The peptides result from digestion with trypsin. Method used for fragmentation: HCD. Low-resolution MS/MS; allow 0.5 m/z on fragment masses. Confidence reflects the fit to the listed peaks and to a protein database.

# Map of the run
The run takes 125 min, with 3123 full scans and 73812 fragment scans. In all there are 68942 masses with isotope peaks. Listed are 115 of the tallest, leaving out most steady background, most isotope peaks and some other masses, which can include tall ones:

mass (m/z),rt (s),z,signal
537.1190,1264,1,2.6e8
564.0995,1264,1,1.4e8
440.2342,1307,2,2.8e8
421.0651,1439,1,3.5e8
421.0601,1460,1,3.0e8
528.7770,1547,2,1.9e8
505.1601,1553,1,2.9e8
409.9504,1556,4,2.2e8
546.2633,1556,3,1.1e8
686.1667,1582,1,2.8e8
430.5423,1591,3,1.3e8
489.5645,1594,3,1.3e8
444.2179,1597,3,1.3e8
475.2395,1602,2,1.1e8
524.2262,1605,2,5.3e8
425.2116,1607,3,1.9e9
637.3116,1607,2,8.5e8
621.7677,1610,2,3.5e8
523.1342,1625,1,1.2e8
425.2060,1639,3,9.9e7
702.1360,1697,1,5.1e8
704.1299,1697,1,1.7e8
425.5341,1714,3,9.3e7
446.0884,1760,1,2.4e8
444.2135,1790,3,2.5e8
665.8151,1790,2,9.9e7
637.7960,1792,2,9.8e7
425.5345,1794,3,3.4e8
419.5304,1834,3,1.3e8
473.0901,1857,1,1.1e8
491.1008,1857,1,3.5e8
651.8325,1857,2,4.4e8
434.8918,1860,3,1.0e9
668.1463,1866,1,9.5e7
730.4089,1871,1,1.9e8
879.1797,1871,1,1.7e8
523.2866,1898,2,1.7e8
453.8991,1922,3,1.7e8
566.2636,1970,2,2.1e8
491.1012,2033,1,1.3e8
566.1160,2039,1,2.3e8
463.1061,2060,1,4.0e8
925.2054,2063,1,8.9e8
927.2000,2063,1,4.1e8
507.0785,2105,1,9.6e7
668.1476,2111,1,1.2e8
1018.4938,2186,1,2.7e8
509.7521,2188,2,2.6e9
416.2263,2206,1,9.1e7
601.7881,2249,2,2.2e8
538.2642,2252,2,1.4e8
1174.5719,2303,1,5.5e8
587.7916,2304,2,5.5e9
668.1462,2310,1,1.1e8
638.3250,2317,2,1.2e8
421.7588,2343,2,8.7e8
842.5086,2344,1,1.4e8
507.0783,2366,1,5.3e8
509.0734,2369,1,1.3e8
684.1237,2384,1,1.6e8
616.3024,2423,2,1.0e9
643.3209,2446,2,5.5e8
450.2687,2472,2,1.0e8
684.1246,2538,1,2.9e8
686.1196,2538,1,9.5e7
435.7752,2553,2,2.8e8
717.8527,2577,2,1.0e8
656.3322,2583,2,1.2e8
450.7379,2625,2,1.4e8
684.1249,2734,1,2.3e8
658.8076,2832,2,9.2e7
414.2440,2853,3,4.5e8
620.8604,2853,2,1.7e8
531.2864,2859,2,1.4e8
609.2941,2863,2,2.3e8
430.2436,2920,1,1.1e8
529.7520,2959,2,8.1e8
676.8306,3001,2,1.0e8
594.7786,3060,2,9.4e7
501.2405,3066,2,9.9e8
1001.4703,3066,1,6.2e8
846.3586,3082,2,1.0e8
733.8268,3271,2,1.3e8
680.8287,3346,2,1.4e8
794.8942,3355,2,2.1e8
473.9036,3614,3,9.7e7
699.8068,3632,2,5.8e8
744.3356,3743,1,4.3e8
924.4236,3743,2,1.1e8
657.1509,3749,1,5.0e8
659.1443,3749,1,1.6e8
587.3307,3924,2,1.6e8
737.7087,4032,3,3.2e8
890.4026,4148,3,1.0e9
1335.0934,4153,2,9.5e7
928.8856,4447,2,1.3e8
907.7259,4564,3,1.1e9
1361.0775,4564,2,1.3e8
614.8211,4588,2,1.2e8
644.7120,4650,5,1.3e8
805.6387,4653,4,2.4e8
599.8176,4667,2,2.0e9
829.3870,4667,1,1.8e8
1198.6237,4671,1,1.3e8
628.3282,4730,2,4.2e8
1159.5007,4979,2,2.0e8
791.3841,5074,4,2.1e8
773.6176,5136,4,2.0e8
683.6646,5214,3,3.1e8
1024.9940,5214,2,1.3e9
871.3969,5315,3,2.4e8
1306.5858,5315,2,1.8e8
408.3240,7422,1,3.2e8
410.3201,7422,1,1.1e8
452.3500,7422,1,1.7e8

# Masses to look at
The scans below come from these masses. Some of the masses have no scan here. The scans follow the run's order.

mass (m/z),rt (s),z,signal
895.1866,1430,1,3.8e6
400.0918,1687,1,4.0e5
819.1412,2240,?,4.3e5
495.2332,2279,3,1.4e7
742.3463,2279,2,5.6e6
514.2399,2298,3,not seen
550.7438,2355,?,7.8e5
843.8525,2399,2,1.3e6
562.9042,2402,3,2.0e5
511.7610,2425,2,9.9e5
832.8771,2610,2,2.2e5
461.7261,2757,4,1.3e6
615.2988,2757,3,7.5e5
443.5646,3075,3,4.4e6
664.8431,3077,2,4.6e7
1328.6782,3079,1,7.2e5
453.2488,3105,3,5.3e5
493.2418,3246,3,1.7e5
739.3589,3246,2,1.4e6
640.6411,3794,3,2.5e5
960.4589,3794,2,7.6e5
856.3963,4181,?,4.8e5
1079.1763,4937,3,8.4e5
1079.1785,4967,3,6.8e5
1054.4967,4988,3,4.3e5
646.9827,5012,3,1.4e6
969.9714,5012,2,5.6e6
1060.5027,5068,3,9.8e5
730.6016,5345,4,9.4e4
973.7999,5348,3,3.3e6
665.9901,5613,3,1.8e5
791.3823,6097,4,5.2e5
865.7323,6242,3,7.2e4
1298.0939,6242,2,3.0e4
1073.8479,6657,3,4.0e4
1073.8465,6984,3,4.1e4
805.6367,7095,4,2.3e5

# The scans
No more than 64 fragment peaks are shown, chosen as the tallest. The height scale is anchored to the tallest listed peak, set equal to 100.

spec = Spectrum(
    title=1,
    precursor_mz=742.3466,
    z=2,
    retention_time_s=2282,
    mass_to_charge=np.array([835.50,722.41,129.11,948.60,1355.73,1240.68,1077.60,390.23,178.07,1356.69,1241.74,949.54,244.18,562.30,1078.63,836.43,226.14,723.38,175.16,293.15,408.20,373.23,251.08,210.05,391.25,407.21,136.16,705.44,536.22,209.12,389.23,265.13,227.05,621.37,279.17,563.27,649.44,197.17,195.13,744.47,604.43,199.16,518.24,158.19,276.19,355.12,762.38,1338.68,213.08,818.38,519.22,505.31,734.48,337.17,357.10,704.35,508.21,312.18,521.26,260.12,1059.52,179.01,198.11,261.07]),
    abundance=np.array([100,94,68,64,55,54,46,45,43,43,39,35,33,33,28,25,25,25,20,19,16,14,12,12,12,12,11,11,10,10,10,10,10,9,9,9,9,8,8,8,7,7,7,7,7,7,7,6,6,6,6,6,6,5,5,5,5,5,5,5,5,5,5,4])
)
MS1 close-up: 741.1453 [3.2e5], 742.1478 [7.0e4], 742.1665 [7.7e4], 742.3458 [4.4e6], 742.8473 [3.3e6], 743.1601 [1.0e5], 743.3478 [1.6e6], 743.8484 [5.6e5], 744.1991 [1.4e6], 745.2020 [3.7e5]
Fragment assignments: [(175.16, "y1+"), (276.19, "y2+"), (505.31, "y4+"), (562.30, "y5+"), (722.41, "y6+"), (835.50, "y7+"), (948.60, "y8+"), (1077.60, "y9+"), (1240.68, "y10+"), (1355.73, "y11+"), (244.18, "b2+"), (407.21, "b3+"), (536.22, "b4+"), (649.44, "b5+"), (762.38, "b6+"), (158.19, "y1-NH3+"), (704.35, "y6-H2O+"), (705.44, "y6-NH3+"), (818.38, "y7-NH3+"), (1059.52, "y9-H2O+"), (1338.68, "y11-NH3+"), (226.14, "b2-H2O+"), (389.23, "b3-H2O+"), (518.24, "b4-H2O+"), (744.47, "b6-H2O+"), (508.21, "a4+"), (734.48, "a6+"), (390.23, "y3+ or b3-NH3+"), (136.16, "Imm-Y"), (563.27, "y5+ 13C"), (723.38, "y6+ 13C"), (836.43, "y7+ 13C"), (949.54, "y8+ 13C"), (1078.63, "y9+ 13C"), (1241.74, "y10+ 13C"), (1356.69, "y11+ 13C")]
Shortlist:
1. KDYELLC[Carbamidomethyl]GDNTR	99%

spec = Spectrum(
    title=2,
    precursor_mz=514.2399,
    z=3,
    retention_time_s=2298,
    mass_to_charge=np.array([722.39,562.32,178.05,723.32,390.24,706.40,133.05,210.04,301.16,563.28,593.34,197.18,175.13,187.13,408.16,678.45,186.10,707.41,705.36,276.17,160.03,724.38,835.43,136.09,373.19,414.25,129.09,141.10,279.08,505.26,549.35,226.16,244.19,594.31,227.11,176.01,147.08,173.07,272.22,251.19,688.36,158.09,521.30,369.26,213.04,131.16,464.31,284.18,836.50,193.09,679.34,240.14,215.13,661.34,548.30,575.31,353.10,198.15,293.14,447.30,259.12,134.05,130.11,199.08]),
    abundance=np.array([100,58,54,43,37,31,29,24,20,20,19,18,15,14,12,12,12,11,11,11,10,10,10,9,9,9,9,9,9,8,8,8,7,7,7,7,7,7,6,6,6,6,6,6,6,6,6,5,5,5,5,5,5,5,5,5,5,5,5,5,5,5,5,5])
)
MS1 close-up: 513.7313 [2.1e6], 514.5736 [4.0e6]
Relative to scan 1, the neutral mass is about 57.02 Da heavier. Shared peaks include scan 1's y1+, y2+, y4+, y5+, y6+ and y7+. Shifted by that mass: that scan's b2+ to 301.16, b3+ to 464.31, b4+ to 593.34, b5+ to 706.40.
Fragment assignments: [(175.13, "y1+"), (276.17, "y2+"), (390.24, "y3+"), (505.26, "y4+"), (562.32, "y5+"), (722.39, "y6+"), (835.43, "y7+"), (678.45, "y11++"), (186.10, "b1+"), (301.16, "b2+"), (464.31, "b3+"), (593.34, "b4+"), (706.40, "b5+"), (373.19, "y3-NH3+"), (284.18, "b2-NH3+"), (447.30, "b3-NH3+"), (575.31, "b4-H2O+"), (688.36, "b5-H2O+"), (136.09, "Imm-Y"), (563.28, "y5+ 13C"), (594.31, "b4+ 13C"), (707.41, "b5+ 13C"), (723.32, "y6+ 13C"), (836.50, "y7+ 13C")]
Shortlist:
1. [Carbamidomethyl]-KDYELLC[Carbamidomethyl]GDNTR	75%
2. KD[Carbamidomethyl]YELLC[Carbamidomethyl]GDNTR	5%
3. another sequence or form	20%

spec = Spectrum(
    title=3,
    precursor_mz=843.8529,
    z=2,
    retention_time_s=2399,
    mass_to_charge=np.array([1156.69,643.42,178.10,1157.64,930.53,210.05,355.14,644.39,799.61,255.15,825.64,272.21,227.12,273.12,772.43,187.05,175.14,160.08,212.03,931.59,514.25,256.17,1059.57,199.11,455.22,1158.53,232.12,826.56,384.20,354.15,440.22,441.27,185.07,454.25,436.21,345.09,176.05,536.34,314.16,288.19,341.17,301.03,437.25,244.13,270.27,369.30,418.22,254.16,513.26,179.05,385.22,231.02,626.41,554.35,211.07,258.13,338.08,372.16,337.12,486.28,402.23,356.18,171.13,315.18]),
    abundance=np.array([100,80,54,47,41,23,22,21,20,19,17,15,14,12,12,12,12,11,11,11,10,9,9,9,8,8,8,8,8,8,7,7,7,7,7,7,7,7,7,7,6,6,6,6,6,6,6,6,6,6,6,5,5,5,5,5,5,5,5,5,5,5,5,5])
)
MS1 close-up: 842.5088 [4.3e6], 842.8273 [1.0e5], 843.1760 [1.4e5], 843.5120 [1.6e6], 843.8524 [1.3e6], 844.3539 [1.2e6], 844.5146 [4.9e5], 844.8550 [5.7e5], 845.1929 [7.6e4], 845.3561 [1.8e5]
Fragment assignments: [(175.14, "y1+"), (232.12, "y2+"), (418.22, "y3+"), (643.42, "y5+"), (772.43, "y6+"), (930.53, "y8+"), (1059.57, "y9+"), (1156.69, "y10+"), (231.02, "b2+"), (288.19, "b3+"), (345.09, "b4+"), (402.23, "b5+"), (626.41, "y5-NH3+"), (270.27, "b3-H2O+"), (384.20, "b5-H2O+"), (513.26, "b6-H2O+"), (514.25, "b6-NH3+"), (644.39, "y5+ 13C"), (931.59, "y8+ 13C"), (1157.64, "y10+ 13C")]
Shortlist:
1. DDGGGEPESAEPQWGR	99%

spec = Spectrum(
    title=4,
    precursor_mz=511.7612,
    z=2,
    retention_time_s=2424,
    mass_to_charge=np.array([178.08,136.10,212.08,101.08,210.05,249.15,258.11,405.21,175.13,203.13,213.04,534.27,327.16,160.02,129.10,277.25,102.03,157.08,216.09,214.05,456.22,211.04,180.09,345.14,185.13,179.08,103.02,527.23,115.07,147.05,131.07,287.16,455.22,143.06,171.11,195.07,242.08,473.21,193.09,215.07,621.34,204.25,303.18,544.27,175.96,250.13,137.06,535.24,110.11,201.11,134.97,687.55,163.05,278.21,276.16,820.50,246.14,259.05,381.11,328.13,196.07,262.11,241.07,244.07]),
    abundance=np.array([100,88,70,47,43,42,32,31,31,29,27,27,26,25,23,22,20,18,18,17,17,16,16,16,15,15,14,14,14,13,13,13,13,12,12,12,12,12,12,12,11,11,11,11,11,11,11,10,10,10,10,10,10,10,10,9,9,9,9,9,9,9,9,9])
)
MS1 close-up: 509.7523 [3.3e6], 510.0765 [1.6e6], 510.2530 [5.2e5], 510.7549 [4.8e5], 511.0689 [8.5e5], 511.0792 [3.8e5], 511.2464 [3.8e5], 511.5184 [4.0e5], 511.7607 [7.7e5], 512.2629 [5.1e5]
Fragment assignments: [(203.13, "y2+"), (277.25, "b2+"), (405.21, "b3+"), (534.27, "b4+"), (621.34, "b5+"), (820.50, "b7+"), (185.13, "y2-H2O+"), (249.15, "a2+"), (535.24, "b4+ 13C")]
Shortlist:
1. YIQESQALA	65%
2. another sequence or form	35%

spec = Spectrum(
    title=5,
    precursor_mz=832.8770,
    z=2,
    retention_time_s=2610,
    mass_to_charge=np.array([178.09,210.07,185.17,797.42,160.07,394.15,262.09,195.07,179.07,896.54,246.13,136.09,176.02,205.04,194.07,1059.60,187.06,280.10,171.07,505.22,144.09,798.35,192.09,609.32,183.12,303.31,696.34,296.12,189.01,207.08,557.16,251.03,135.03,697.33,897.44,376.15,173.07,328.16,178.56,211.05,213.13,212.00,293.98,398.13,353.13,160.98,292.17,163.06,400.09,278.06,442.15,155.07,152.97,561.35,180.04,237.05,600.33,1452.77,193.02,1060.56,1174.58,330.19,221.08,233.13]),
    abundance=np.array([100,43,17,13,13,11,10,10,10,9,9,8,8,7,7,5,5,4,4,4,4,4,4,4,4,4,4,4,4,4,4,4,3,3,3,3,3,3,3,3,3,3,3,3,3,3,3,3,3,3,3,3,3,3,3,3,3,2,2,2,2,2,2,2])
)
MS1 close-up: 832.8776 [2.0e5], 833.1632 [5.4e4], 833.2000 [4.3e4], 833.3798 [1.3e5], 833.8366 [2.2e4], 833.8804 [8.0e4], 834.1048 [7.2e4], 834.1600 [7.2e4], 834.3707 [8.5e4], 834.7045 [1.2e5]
Fragment assignments: [(394.15, "y3+"), (609.32, "y5+"), (696.34, "y6+"), (797.42, "y7+"), (896.54, "y8+"), (1059.60, "y9+"), (1452.77, "y12+"), (213.13, "b2+"), (328.16, "b3+"), (376.15, "y3-H2O+"), (505.22, "y4-NH3+"), (195.07, "b2-H2O+"), (185.17, "a2+"), (136.09, "Imm-Y"), (798.35, "y7+ 13C"), (897.44, "y8+ 13C"), (1060.56, "y9+ 13C")]
Shortlist:
1. LVDDYYVTSSQC[Carbamidomethyl]SK	99%

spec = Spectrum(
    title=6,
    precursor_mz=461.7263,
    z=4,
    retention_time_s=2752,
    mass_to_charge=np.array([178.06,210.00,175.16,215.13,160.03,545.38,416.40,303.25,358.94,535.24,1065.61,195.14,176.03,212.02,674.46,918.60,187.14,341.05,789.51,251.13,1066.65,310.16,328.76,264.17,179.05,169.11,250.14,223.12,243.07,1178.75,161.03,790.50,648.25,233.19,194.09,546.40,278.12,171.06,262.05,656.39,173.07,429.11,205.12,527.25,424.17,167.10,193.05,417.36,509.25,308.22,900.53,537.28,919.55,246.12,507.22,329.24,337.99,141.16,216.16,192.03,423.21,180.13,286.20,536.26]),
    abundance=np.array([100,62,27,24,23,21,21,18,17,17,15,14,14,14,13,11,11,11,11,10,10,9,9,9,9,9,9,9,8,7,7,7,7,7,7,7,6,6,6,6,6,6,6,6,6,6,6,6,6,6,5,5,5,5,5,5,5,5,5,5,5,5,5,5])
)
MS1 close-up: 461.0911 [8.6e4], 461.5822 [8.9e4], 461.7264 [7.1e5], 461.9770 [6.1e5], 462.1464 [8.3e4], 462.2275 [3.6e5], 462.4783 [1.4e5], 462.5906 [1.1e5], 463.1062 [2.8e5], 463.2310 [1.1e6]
Fragment assignments: [(175.16, "y1+"), (303.25, "y2+"), (416.40, "y3+"), (545.38, "y4+"), (674.46, "y5+"), (789.51, "y6+"), (918.60, "y7+"), (1065.61, "y8+"), (1178.75, "y9+"), (243.07, "b2+"), (656.39, "y5-H2O+"), (900.53, "y7-H2O+"), (648.25, "b7-H2O+"), (215.13, "a2+"), (417.36, "y3+ 13C"), (546.40, "y4+ 13C"), (790.50, "y6+ 13C"), (919.55, "y7+ 13C"), (1066.65, "y8+ 13C")]
Shortlist:
1. IEGGDGHLFEDEEIKR	99%

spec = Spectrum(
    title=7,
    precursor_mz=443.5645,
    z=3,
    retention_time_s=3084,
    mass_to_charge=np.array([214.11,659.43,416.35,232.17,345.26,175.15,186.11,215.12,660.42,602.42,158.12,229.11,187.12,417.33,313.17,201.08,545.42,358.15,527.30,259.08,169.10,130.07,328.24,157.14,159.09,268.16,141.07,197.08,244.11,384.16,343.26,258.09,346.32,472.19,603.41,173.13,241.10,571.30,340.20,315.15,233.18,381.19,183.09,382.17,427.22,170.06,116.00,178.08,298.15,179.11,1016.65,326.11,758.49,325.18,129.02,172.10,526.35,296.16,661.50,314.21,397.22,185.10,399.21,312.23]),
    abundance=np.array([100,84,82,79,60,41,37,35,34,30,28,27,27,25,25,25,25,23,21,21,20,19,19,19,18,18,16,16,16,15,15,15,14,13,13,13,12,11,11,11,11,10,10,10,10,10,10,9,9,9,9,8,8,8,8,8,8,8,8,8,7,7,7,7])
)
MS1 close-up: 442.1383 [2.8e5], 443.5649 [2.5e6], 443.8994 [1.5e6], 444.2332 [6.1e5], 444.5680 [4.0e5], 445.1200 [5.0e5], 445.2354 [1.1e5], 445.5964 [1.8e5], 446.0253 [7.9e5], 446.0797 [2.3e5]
Fragment assignments: [(175.15, "y1+"), (232.17, "y2+"), (345.26, "y3+"), (173.13, "y3++"), (416.35, "y4+"), (545.42, "y5+"), (602.42, "y6+"), (659.43, "y7+"), (758.49, "y8+"), (1016.65, "y10+"), (214.11, "b2+"), (313.17, "b3+"), (571.30, "b5+"), (158.12, "y1-NH3+"), (328.24, "y3-NH3+"), (399.21, "y4-NH3+"), (527.30, "y5-H2O+"), (197.08, "b2-NH3+"), (296.16, "b3-NH3+"), (186.11, "a2+"), (157.14, "y1-H2O+ or b3++"), (417.33, "y4+ 13C"), (603.41, "y6+ 13C"), (660.42, "y7+ 13C")]
Shortlist:
1. VNVEEVGGEALGR	99%

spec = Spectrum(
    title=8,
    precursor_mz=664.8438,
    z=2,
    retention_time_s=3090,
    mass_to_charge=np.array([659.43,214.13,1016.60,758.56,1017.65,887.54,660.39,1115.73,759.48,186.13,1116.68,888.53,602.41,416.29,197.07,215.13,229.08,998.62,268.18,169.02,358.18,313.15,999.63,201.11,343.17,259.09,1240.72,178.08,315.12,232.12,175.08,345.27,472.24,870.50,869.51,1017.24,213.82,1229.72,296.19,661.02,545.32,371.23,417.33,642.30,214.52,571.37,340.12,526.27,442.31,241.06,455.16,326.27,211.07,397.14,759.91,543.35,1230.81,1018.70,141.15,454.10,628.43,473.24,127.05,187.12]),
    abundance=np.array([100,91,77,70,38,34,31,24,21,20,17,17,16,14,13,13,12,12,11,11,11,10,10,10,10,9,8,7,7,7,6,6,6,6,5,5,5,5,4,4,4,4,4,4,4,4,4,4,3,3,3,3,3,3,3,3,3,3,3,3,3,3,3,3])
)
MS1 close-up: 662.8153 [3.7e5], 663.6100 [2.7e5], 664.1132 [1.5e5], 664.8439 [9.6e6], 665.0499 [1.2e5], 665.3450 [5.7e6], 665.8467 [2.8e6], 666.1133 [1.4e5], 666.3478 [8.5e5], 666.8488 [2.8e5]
Same neutral mass as scan 7, at another charge and at about the same time. Recurring here: scan 7's y2+, y3+, y4+, y5+, y6+, y7+, y8+ and y10+.
Fragment assignments: [(175.08, "y1+"), (232.12, "y2+"), (345.27, "y3+"), (416.29, "y4+"), (545.32, "y5+"), (602.41, "y6+"), (659.43, "y7+"), (758.56, "y8+"), (887.54, "y9+"), (1016.60, "y10+"), (1115.73, "y11+"), (1229.72, "y12+"), (214.13, "b2+"), (313.15, "b3+"), (442.31, "b4+"), (571.37, "b5+"), (869.51, "y9-H2O+"), (870.50, "y9-NH3+"), (998.62, "y10-H2O+"), (197.07, "b2-NH3+"), (296.19, "b3-NH3+"), (186.13, "a2+"), (543.35, "a5+"), (417.33, "y4+ 13C"), (660.39, "y7+ 13C"), (759.48, "y8+ 13C"), (888.53, "y9+ 13C"), (1116.68, "y11+ 13C"), (1230.81, "y12+ 13C")]
Shortlist:
1. VNVEEVGGEALGR	99%

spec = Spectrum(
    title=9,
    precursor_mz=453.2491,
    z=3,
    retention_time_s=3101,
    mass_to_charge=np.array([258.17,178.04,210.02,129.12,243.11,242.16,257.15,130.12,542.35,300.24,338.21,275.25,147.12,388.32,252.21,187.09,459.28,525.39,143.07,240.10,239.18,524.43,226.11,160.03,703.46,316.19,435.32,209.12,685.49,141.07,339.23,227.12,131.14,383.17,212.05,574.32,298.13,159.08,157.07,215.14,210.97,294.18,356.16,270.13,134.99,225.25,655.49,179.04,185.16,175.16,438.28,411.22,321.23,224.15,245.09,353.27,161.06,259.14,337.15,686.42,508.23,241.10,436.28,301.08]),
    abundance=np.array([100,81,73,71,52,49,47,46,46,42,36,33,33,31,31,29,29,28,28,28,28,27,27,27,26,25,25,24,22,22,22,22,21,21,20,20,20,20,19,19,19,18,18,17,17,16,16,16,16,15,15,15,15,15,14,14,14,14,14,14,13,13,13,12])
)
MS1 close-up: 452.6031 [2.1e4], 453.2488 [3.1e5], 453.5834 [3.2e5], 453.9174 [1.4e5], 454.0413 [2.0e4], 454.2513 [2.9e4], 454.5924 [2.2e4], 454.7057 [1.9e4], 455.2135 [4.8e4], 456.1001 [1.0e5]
Fragment assignments: [(147.12, "y1+"), (275.25, "y2+"), (388.32, "y3+"), (459.28, "y4+"), (574.32, "y5+"), (703.46, "y6+"), (243.11, "b2+"), (655.49, "b6+"), (129.12, "y1-H2O+"), (257.15, "y2-H2O+"), (542.35, "b5+ or b10++")]
Shortlist:
1. NKLADLEDALQK	55%
2. NKLEGLEDALQK	30%

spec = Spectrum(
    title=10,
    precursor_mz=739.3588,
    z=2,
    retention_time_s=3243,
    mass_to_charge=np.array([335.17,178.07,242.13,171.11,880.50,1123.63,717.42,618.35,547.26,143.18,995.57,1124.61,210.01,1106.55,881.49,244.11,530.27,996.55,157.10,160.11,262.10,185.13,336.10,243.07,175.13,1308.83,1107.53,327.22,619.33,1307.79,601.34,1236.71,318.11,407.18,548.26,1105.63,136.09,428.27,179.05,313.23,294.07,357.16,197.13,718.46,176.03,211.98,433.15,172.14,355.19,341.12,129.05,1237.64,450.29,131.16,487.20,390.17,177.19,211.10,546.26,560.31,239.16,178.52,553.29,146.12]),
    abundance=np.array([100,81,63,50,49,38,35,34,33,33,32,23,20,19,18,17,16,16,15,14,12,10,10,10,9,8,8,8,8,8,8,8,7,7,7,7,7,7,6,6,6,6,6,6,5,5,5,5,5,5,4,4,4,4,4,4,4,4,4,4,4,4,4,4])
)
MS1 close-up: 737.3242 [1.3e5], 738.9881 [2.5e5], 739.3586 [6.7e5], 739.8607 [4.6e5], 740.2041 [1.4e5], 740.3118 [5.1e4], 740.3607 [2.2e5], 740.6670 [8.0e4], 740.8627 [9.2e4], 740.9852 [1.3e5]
Fragment assignments: [(175.13, "y1+"), (335.17, "y2+"), (450.29, "y3+"), (547.26, "y4+"), (618.35, "y5+"), (717.42, "y6+"), (880.50, "y7+"), (995.57, "y8+"), (1123.63, "y9+"), (1236.71, "y10+"), (1307.79, "y11+"), (171.11, "b2+"), (242.13, "b3+"), (355.19, "b4+"), (157.10, "y1-H2O+"), (318.11, "y2-NH3+"), (433.15, "y3-NH3+"), (530.27, "y4-NH3+"), (601.34, "y5-NH3+"), (1105.63, "y9-H2O+"), (1106.55, "y9-NH3+"), (553.29, "y9-H2O++"), (143.18, "a2+"), (327.22, "a4+"), (136.09, "Imm-Y"), (548.26, "y4+ 13C"), (619.33, "y5+ 13C"), (718.46, "y6+ 13C"), (881.49, "y7+ 13C"), (996.55, "y8+ 13C"), (1107.53, "y9-NH3+ 13C"), (1124.61, "y9+ 13C"), (1237.64, "y10+ 13C"), (1308.83, "y11+ 13C")]
Shortlist:
1. AVALQDYVAPDC[Carbamidomethyl]R	99%

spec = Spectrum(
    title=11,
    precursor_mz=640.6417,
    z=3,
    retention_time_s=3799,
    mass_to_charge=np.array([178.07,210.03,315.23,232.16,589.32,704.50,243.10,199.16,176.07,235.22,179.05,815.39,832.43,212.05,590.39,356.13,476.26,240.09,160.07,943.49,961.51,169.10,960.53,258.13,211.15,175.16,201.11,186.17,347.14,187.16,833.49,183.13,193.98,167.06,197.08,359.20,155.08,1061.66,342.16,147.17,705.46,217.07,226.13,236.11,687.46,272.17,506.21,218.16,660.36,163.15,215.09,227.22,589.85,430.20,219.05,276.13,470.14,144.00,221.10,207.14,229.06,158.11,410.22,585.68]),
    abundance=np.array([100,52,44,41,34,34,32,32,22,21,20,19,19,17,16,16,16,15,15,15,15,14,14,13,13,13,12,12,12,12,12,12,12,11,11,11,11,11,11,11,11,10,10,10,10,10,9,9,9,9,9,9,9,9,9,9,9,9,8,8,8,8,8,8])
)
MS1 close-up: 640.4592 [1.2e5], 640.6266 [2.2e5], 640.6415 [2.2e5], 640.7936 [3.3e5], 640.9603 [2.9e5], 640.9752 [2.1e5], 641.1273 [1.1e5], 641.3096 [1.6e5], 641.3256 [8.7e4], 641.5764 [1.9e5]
Fragment assignments: [(175.16, "y1+"), (232.16, "y2+"), (347.14, "y3+"), (476.26, "y4+"), (589.32, "y5+"), (704.50, "y6+"), (832.43, "y7+"), (1061.66, "y9+"), (243.10, "b3+"), (430.20, "b8++"), (158.11, "y1-NH3+"), (815.39, "y7-NH3+"), (226.13, "b3-NH3+"), (215.09, "a3+ or y2-NH3+"), (943.49, "y8-NH3+ or b9-NH3+"), (960.53, "y8+ or b9+"), (705.46, "y6+ 13C"), (833.49, "y7+ 13C")]
Shortlist:
1. GGQLVEQFTQQDLEDGR	98%

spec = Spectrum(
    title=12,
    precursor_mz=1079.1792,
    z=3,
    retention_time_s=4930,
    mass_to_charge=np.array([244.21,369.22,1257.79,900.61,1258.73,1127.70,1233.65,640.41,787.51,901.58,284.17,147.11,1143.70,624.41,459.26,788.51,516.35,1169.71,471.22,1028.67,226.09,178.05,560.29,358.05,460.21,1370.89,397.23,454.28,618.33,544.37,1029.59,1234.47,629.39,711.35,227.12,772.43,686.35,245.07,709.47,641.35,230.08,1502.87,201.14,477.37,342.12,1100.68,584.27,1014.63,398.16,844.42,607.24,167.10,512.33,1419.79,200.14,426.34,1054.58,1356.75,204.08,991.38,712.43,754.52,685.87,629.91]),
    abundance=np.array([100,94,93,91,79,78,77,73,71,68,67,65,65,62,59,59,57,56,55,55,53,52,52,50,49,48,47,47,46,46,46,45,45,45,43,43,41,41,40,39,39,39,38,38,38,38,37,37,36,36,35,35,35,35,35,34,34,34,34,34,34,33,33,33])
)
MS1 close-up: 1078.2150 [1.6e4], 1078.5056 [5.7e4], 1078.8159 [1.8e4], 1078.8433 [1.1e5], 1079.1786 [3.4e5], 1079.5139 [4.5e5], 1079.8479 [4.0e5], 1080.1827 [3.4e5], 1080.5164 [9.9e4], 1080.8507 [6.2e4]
Fragment assignments: [(147.11, "y1+"), (477.37, "y5+"), (624.41, "y6+"), (1233.65, "y11+"), (1419.79, "y13+"), (244.21, "b2+"), (640.41, "b6+"), (787.51, "b7+"), (900.61, "b8+"), (1028.67, "b9+"), (1143.70, "b10+"), (1257.79, "b11+"), (629.39, "b11++"), (1370.89, "b12+"), (641.35, "b6+ 13C"), (1029.59, "b9+ 13C"), (1234.47, "y11+ 13C"), (1258.73, "b11+ 13C")]
Shortlist:
1. KDPEGLFLQDNIVAEFSVDENGH[Carbamidomethyl]M[Oxidation]SATAK	25%
2. KDPEGLFLQDNIVAEFSVDE[Carbamidomethyl]NGHM[Oxidation]SATAK	5%
3. KDPEGLFLQDNIVAEFSVD[Carbamidomethyl]ENGHM[Oxidation]SATAK	5%
4. another sequence or form	65%

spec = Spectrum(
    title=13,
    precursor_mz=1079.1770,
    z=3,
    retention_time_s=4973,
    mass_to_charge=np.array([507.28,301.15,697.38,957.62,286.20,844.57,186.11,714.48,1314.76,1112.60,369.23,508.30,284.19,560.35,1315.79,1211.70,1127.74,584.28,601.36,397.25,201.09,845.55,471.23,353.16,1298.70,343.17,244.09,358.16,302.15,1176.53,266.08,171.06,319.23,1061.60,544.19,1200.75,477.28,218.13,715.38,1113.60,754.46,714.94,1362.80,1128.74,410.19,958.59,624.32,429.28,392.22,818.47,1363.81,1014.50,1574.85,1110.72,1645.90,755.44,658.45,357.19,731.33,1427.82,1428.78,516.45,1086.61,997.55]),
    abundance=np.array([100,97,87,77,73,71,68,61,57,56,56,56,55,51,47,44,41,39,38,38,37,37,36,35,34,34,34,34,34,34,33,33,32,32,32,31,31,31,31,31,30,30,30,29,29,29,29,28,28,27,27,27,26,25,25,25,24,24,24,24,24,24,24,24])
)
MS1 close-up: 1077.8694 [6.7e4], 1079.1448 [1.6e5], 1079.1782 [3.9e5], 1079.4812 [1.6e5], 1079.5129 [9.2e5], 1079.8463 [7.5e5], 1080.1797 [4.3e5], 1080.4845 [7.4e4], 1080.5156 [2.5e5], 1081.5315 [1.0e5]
Fragment assignments: [(218.13, "y2+"), (319.23, "y3+"), (477.28, "y5+"), (624.32, "y6+"), (818.47, "y8+"), (410.19, "y8++"), (1061.60, "y10+"), (1176.53, "y11+"), (1362.80, "y13+"), (186.11, "b1+"), (301.15, "b2+"), (584.28, "b5+"), (697.38, "b6+"), (844.57, "b7+"), (957.62, "b8+"), (1314.76, "b11+"), (1427.82, "b12+"), (714.48, "b12++"), (284.19, "b2-NH3+"), (1200.75, "b10+ or b21-H2O++"), (845.55, "b7+ 13C"), (958.59, "b8+ 13C"), (1315.79, "b11+ 13C"), (1363.81, "y13+ 13C"), (1428.78, "b12+ 13C")]
Shortlist:
1. [Carbamidomethyl]-KDPEGLFLQDNIVAEFSVDENGHM[Oxidation]SATAK	60%
2. K[Carbamidomethyl]DPEGLFLQDNIVAEFSVDENGHM[Oxidation]SATAK	10%
3. another sequence or form	30%

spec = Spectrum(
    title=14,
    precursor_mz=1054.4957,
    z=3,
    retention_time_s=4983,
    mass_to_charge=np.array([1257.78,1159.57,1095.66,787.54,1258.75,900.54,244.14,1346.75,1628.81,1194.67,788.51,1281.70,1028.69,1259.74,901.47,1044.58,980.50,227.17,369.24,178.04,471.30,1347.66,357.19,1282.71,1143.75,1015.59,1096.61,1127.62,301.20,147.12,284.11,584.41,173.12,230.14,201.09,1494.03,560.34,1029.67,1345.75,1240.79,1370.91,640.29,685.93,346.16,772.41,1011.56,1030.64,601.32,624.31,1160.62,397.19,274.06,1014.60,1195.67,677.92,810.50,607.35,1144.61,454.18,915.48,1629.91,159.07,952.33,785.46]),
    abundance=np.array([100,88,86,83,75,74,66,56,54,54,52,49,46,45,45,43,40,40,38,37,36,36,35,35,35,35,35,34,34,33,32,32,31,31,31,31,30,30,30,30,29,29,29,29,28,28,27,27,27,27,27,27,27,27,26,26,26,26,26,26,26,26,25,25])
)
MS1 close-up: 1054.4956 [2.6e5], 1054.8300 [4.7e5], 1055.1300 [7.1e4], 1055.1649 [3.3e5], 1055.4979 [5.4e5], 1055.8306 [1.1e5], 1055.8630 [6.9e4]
Fragment assignments: [(147.12, "y1+"), (624.31, "y6+"), (915.48, "y9+"), (1044.58, "y10+"), (1159.57, "y11+"), (1345.75, "y13+"), (1346.75, "y25++"), (244.14, "b2+"), (787.54, "b7+"), (900.54, "b8+"), (1028.69, "b9+"), (1143.75, "b10+"), (1257.78, "b11+"), (1370.91, "b12+"), (685.93, "b12++"), (607.35, "y6-NH3+"), (1011.56, "b9-NH3+"), (1240.79, "b11-NH3+ or y12-H2O+"), (788.51, "b7+ 13C"), (901.47, "b8+ 13C"), (1029.67, "b9+ 13C"), (1144.61, "b10+ 13C"), (1160.62, "y11+ 13C")]
Shortlist:
1. KDPEGLFLQDNIVAEFSVDEN[Ammonia-loss]GHM[Oxidation]SATAK	70%
2. another sequence or form	30%

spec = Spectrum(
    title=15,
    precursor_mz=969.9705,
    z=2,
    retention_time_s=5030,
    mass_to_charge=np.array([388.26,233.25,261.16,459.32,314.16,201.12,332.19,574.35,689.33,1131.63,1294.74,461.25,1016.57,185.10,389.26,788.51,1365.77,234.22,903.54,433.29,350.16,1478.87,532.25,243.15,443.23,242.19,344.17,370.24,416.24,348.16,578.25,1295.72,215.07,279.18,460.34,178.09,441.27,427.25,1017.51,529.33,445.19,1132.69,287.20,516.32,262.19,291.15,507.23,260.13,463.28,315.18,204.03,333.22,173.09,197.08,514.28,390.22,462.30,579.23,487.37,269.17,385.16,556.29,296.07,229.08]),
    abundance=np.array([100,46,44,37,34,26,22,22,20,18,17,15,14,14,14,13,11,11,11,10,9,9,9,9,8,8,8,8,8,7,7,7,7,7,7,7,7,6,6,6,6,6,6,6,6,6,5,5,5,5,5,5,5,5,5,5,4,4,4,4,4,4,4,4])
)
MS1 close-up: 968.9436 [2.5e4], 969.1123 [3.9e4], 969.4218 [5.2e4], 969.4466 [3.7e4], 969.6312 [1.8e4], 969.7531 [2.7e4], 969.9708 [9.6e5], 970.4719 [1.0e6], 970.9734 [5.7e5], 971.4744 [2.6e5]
Fragment assignments: [(291.15, "y3+"), (388.26, "y4+"), (459.32, "y5+"), (689.33, "y7+"), (788.51, "y8+"), (903.54, "y9+"), (1016.57, "y10+"), (1131.63, "y11+"), (1294.74, "y12+"), (1478.87, "y14+"), (261.16, "b2+"), (332.19, "b3+"), (461.25, "b4+"), (370.24, "y4-H2O+"), (441.27, "y5-H2O+"), (243.15, "b2-H2O+"), (314.16, "b3-H2O+"), (443.23, "b4-H2O+"), (233.25, "a2+"), (433.29, "a4+"), (574.35, "y6+ or b5+"), (1365.77, "y13+ or b12+"), (389.26, "y4+ 13C"), (460.34, "y5+ 13C"), (462.30, "b4+ 13C"), (1017.51, "y10+ 13C"), (1132.69, "y11+ 13C"), (1295.72, "y12+ 13C")]
Shortlist:
1. FLAELAYDLDVDDAPGSK	99%

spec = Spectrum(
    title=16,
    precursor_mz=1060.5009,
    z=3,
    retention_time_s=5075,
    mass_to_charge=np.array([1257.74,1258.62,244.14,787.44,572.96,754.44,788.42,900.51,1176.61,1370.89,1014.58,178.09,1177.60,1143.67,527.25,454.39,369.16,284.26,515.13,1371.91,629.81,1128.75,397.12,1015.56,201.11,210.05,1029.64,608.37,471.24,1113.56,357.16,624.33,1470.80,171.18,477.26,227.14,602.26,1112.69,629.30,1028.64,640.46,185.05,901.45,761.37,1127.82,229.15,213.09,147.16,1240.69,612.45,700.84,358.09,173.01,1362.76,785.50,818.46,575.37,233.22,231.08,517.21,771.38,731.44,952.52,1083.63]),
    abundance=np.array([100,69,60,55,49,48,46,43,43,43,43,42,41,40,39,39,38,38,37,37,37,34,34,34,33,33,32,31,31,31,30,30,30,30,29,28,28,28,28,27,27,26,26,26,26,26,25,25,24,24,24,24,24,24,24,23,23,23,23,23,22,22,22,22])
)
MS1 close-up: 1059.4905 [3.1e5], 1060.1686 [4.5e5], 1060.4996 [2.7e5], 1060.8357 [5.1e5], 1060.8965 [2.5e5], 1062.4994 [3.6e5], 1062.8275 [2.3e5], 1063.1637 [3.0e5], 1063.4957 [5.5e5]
Fragment assignments: [(147.16, "y1+"), (477.26, "y5+"), (624.33, "y6+"), (761.37, "y7+"), (818.46, "y8+"), (1176.61, "y11+"), (1362.76, "y13+"), (244.14, "b2+"), (171.18, "b3++"), (527.25, "b5+"), (640.46, "b6+"), (787.44, "b7+"), (900.51, "b8+"), (1028.64, "b9+"), (515.13, "b9++"), (1143.67, "b10+"), (629.81, "b11++"), (1470.80, "b13+"), (771.38, "b14++"), (227.14, "b2-NH3+"), (1240.69, "b11-H2O+"), (612.45, "a6+"), (901.45, "b8+ 13C")]
Shortlist:
1. KDPEGLFLQDN[Deamidated]IVAEFSVDENGHM[Oxidation]SATAK	85%
2. KDPEGLFLQDNIVAEFSVDEN[Deamidated]GHM[Oxidation]SATAK	5%
3. KDPEGLFLQ[Deamidated]DNIVAEFSVDENGHM[Oxidation]SATAK	5%

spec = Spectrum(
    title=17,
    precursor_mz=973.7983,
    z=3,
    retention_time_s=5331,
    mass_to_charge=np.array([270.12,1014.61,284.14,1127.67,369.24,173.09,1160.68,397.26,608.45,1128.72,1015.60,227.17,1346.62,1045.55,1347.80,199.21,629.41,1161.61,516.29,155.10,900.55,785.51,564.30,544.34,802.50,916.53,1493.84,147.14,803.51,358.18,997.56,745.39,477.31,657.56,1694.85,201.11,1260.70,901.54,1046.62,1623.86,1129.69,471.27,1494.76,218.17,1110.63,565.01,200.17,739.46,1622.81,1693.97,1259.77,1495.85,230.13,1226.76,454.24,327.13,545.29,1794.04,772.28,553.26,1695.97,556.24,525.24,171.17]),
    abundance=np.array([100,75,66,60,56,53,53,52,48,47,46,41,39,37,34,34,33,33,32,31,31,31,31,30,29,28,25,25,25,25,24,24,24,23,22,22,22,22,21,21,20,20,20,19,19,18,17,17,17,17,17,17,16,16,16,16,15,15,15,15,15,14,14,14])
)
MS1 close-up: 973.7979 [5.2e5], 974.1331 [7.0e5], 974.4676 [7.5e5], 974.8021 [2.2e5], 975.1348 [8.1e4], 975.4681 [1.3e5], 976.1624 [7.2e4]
Relative to scan 16, the neutral mass is about 260.11 Da lighter. The peaks in common include that scan's y1+ and y5+. Shifted by that mass: that scan's y11+ to 916.53 (y9+ here).
Fragment assignments: [(147.14, "y1+"), (218.17, "y2+"), (477.31, "y5+"), (608.45, "y6+"), (745.39, "y7+"), (802.50, "y8+"), (916.53, "y9+"), (1045.55, "y10+"), (1160.68, "y11+"), (1259.77, "y12+"), (1346.62, "y13+"), (1493.84, "y14+"), (1622.81, "y15+"), (1693.97, "y16+"), (227.17, "b2+"), (284.14, "b3+"), (397.26, "b4+"), (544.34, "b5+"), (657.56, "b6+"), (785.51, "b7+"), (900.55, "b8+"), (1014.61, "b9+"), (1127.67, "b10+"), (1226.76, "b11+"), (201.11, "y2-NH3+"), (997.56, "b9-NH3+"), (1110.63, "b10-NH3+"), (199.21, "a2+"), (629.41, "a6+"), (901.54, "b8+ 13C"), (1015.60, "b9+ 13C"), (1046.62, "y10+ 13C"), (1128.72, "b10+ 13C"), (1161.61, "y11+ 13C"), (1347.80, "y13+ 13C"), (1494.76, "y14+ 13C"), (1623.86, "y15+ 13C")]
Shortlist:
1. PEGLFLQDNIVAEFSVDENGHMSATAK	99%

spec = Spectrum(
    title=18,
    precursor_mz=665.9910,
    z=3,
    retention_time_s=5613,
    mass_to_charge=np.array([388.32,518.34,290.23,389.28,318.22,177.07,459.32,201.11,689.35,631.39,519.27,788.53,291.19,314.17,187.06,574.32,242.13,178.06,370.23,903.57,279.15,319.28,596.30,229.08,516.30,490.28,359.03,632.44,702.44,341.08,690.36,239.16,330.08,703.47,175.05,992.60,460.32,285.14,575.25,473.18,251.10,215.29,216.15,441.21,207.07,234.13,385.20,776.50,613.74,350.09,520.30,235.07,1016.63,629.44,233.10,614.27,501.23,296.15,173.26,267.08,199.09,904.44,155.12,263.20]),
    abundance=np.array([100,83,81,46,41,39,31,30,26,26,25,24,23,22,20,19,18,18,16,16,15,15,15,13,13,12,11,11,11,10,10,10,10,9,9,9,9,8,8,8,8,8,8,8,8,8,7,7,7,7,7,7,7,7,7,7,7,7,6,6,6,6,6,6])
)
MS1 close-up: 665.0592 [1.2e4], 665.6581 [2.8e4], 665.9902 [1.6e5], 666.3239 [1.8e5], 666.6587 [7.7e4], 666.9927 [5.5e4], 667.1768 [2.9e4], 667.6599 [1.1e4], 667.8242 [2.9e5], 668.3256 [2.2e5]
Relative to scan 15, the neutral mass is about 57.02 Da heavier. Recurring here: scan 15's y3+, y4+, y5+, y7+, y8+, y9+ and y10+. Moved by the same mass: that scan's b2+ to 318.22, b4+ to 518.34.
Fragment assignments: [(234.13, "y2+"), (291.19, "y3+"), (388.32, "y4+"), (459.32, "y5+"), (574.32, "y6+"), (689.35, "y7+"), (788.53, "y8+"), (903.57, "y9+"), (1016.63, "y10+"), (318.22, "b2+"), (518.34, "b4+"), (631.39, "b5+"), (702.44, "b6+"), (370.23, "y4-H2O+"), (441.21, "y5-H2O+"), (177.07, "a1+"), (290.23, "a2+"), (490.28, "a4+"), (460.32, "y5+ 13C"), (519.27, "b4+ 13C"), (575.25, "y6+ 13C"), (632.44, "b5+ 13C"), (690.36, "y7+ 13C"), (904.44, "y9+ 13C")]
Shortlist:
1. [Carbamidomethyl]-FLAELAYDLDVDDAPGSK	75%
2. another sequence or form	25%

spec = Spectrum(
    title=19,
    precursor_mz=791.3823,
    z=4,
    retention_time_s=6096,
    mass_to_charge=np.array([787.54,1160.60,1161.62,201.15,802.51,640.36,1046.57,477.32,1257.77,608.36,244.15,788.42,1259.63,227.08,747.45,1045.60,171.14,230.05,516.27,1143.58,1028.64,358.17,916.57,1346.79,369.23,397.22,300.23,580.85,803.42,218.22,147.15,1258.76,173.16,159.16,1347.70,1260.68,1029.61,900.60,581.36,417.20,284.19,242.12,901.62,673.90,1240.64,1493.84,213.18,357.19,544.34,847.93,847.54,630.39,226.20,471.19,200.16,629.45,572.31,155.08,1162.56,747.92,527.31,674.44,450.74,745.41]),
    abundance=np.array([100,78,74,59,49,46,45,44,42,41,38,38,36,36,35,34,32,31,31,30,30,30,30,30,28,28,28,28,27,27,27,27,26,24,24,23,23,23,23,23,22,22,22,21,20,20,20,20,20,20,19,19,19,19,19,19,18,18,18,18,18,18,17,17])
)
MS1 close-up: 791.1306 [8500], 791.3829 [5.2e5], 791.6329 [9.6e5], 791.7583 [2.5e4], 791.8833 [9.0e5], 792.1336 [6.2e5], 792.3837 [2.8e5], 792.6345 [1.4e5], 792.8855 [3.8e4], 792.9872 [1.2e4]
Relative to scan 17, the neutral mass is about 243.13 Da heavier. The peaks in common include that scan's y7+, y8+, y9+, y10+, y11+, y12+, y13+ and y14+. Moved by the same mass: scan 17's b3+ to 527.31 (b5+ here), b4+ to 640.36 (b6+ here), b5+ to 787.54 (b7+ here), b6+ to 900.60 (b8+ here), b7+ to 1028.64 (b9+ here).
Fragment assignments: [(147.15, "y1+"), (218.22, "y2+"), (477.32, "y5+"), (608.36, "y6+"), (745.41, "y7+"), (802.51, "y8+"), (916.57, "y9+"), (1045.60, "y10+"), (1160.60, "y11+"), (580.85, "y11++"), (1259.63, "y12+"), (1346.79, "y13+"), (673.90, "y13++"), (1493.84, "y14+"), (747.45, "y14++"), (847.54, "y16++"), (244.15, "b2+"), (171.14, "b3++"), (527.31, "b5+"), (640.36, "b6+"), (787.54, "b7+"), (900.60, "b8+"), (450.74, "b8++"), (1028.64, "b9+"), (1143.58, "b10+"), (1257.77, "b11+"), (629.45, "b11++"), (200.16, "y2-H2O+"), (226.20, "b2-H2O+"), (1240.64, "b11-NH3+"), (630.39, "y12++ or y18-H2O+++"), (788.42, "b7+ 13C"), (803.42, "y8+ 13C"), (1029.61, "b9+ 13C"), (1258.76, "b11+ 13C"), (1260.68, "y12+ 13C"), (1347.70, "y13+ 13C")]
Shortlist:
1. KDPEGLFLQDNIVAEFSVDENGHMSATAK	99%

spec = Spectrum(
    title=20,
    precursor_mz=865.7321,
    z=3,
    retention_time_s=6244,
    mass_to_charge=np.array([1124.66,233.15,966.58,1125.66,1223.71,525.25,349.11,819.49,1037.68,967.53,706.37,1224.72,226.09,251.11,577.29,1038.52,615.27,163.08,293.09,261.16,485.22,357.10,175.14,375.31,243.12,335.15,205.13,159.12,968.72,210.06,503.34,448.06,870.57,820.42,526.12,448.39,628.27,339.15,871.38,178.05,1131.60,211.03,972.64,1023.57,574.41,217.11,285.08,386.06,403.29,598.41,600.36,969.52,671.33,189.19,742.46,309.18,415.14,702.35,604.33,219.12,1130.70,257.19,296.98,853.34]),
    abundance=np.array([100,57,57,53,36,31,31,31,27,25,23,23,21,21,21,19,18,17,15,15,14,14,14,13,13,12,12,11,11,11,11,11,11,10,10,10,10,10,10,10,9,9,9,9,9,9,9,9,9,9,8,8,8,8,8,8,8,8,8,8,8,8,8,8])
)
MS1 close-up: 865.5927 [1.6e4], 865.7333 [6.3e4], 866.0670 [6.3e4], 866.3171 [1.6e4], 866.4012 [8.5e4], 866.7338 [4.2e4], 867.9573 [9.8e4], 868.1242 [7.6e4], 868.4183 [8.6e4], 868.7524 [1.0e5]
Fragment assignments: [(175.14, "y1+"), (335.15, "y2+"), (448.39, "y3+"), (577.29, "y4+"), (706.37, "y5+"), (819.49, "y6+"), (966.58, "y7+"), (1037.68, "y8+"), (1124.66, "y9+"), (1223.71, "y10+"), (159.12, "b2+"), (375.31, "b4+"), (503.34, "b5+"), (600.36, "b6+"), (671.33, "b7+"), (1130.70, "b11+"), (485.22, "b5-H2O+"), (820.42, "y6+ 13C"), (967.53, "y7+ 13C"), (1038.52, "y8+ 13C"), (1125.66, "y9+ 13C"), (1224.72, "y10+ 13C")]
Shortlist:
1. TGSEQPAGC[Carbamidomethyl]LENQVSAFLEEIC[Carbamidomethyl]R	99%

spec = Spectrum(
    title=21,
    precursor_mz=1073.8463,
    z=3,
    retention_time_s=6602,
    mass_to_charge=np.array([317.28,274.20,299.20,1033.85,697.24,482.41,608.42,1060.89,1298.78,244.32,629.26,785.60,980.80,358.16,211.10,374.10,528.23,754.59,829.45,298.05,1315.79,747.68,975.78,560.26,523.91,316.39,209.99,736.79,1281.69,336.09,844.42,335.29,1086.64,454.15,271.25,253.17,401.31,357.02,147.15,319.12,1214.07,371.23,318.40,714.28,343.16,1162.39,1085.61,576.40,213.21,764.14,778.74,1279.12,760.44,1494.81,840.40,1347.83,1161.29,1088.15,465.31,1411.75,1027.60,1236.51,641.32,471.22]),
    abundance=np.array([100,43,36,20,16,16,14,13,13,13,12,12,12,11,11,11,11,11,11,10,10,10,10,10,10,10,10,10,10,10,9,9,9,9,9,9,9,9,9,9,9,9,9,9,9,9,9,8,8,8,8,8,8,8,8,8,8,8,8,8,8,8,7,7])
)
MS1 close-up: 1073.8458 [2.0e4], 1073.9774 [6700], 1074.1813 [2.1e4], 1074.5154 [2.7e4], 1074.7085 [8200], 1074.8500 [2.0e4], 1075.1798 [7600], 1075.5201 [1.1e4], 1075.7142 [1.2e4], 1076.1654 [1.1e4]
Fragment assignments: [(147.15, "y1+"), (319.12, "y3+"), (608.42, "y6+"), (747.68, "y14++"), (244.32, "b2+"), (697.24, "b6+"), (844.42, "b7+"), (1085.61, "b9+"), (764.14, "b13++"), (1088.15, "b19++"), (1027.60, "y10-H2O+")]
Shortlist:
1. KDPE[Carbamidomethyl]GLFLQDNIVAEFSVDENGHMSATAK	25%
2. KD[Carbamidomethyl]PEGLFLQDNIVAEFSVDENGHMSATAK	5%
3. another sequence or form	70%

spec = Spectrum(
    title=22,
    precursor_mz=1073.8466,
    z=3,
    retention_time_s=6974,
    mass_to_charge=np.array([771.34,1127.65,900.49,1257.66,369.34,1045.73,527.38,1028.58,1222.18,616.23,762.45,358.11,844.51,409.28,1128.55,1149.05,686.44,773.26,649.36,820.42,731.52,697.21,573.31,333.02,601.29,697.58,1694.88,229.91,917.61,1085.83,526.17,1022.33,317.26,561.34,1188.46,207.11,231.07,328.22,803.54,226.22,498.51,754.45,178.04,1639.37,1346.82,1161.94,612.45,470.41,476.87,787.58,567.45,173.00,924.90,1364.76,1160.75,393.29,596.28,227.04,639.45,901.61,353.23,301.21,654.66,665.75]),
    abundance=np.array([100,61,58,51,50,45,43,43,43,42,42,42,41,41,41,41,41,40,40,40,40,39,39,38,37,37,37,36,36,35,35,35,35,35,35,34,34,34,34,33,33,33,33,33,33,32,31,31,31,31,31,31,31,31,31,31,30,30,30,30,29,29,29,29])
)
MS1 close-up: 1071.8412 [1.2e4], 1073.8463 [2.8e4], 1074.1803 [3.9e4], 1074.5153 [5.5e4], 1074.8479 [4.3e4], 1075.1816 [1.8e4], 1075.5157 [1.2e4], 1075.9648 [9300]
Fragment assignments: nothing assigned
Shortlist: unassigned

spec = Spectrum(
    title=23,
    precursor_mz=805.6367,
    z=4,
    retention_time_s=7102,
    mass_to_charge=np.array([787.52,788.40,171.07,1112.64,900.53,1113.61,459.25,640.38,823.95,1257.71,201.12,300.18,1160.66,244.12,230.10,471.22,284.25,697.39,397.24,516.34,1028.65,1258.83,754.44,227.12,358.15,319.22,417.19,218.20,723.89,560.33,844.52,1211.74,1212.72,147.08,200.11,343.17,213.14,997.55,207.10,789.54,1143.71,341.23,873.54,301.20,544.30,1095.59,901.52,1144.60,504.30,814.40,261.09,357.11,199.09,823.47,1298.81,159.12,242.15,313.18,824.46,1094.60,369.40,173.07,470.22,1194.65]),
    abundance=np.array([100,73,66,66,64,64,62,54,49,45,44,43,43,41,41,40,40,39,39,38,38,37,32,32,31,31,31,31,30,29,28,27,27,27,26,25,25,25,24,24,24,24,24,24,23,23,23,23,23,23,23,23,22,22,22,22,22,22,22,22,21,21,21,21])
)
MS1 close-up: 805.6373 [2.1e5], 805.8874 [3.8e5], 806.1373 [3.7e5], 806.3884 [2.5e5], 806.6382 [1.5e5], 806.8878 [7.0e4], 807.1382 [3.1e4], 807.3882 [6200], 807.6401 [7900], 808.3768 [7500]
Fragment assignments: nothing assigned
Shortlist: no reliable match

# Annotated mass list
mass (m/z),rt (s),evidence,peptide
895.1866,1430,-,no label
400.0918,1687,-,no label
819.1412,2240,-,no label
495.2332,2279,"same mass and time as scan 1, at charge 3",KDYELLC[Carbamidomethyl]GDNTR
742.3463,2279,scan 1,KDYELLC[Carbamidomethyl]GDNTR
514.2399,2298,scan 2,[Carbamidomethyl]-KDYELLC[Carbamidomethyl]GDNTR (uncertain)
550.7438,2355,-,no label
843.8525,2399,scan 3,DDGGGEPESAEPQWGR
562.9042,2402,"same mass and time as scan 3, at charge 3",DDGGGEPESAEPQWGR
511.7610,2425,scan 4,YIQESQALA (uncertain)
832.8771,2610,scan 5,LVDDYYVTSSQC[Carbamidomethyl]SK
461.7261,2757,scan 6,IEGGDGHLFEDEEIKR
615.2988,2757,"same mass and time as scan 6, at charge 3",IEGGDGHLFEDEEIKR
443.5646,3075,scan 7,VNVEEVGGEALGR
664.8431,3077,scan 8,VNVEEVGGEALGR
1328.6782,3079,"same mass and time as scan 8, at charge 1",VNVEEVGGEALGR
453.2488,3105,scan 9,NKLADLEDALQK (uncertain)
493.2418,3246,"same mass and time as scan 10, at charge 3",AVALQDYVAPDC[Carbamidomethyl]R
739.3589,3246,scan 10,AVALQDYVAPDC[Carbamidomethyl]R
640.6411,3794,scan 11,GGQLVEQFTQQDLEDGR
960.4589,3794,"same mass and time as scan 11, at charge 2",GGQLVEQFTQQDLEDGR
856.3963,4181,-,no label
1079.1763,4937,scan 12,KDPEGLFLQDNIVAEFSVDENGH[Carbamidomethyl]M[Oxidation]SATAK (only a guess)
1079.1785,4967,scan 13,[Carbamidomethyl]-KDPEGLFLQDNIVAEFSVDENGHM[Oxidation]SATAK (uncertain)
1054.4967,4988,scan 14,KDPEGLFLQDNIVAEFSVDEN[Ammonia-loss]GHM[Oxidation]SATAK (uncertain)
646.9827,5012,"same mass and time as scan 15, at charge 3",FLAELAYDLDVDDAPGSK
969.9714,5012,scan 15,FLAELAYDLDVDDAPGSK
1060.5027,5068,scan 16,KDPEGLFLQDN[Deamidated]IVAEFSVDENGHM[Oxidation]SATAK (site uncertain)
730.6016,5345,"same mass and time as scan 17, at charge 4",PEGLFLQDNIVAEFSVDENGHMSATAK
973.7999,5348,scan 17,PEGLFLQDNIVAEFSVDENGHMSATAK
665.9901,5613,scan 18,[Carbamidomethyl]-FLAELAYDLDVDDAPGSK (uncertain)
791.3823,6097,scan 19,KDPEGLFLQDNIVAEFSVDENGHMSATAK
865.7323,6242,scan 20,TGSEQPAGC[Carbamidomethyl]LENQVSAFLEEIC[Carbamidomethyl]R
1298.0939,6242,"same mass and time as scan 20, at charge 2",TGSEQPAGC[Carbamidomethyl]LENQVSAFLEEIC[Carbamidomethyl]R
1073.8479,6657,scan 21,KDPE[Carbamidomethyl]GLFLQDNIVAEFSVDENGHMSATAK (only a guess)
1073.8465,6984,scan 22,no label
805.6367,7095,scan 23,no label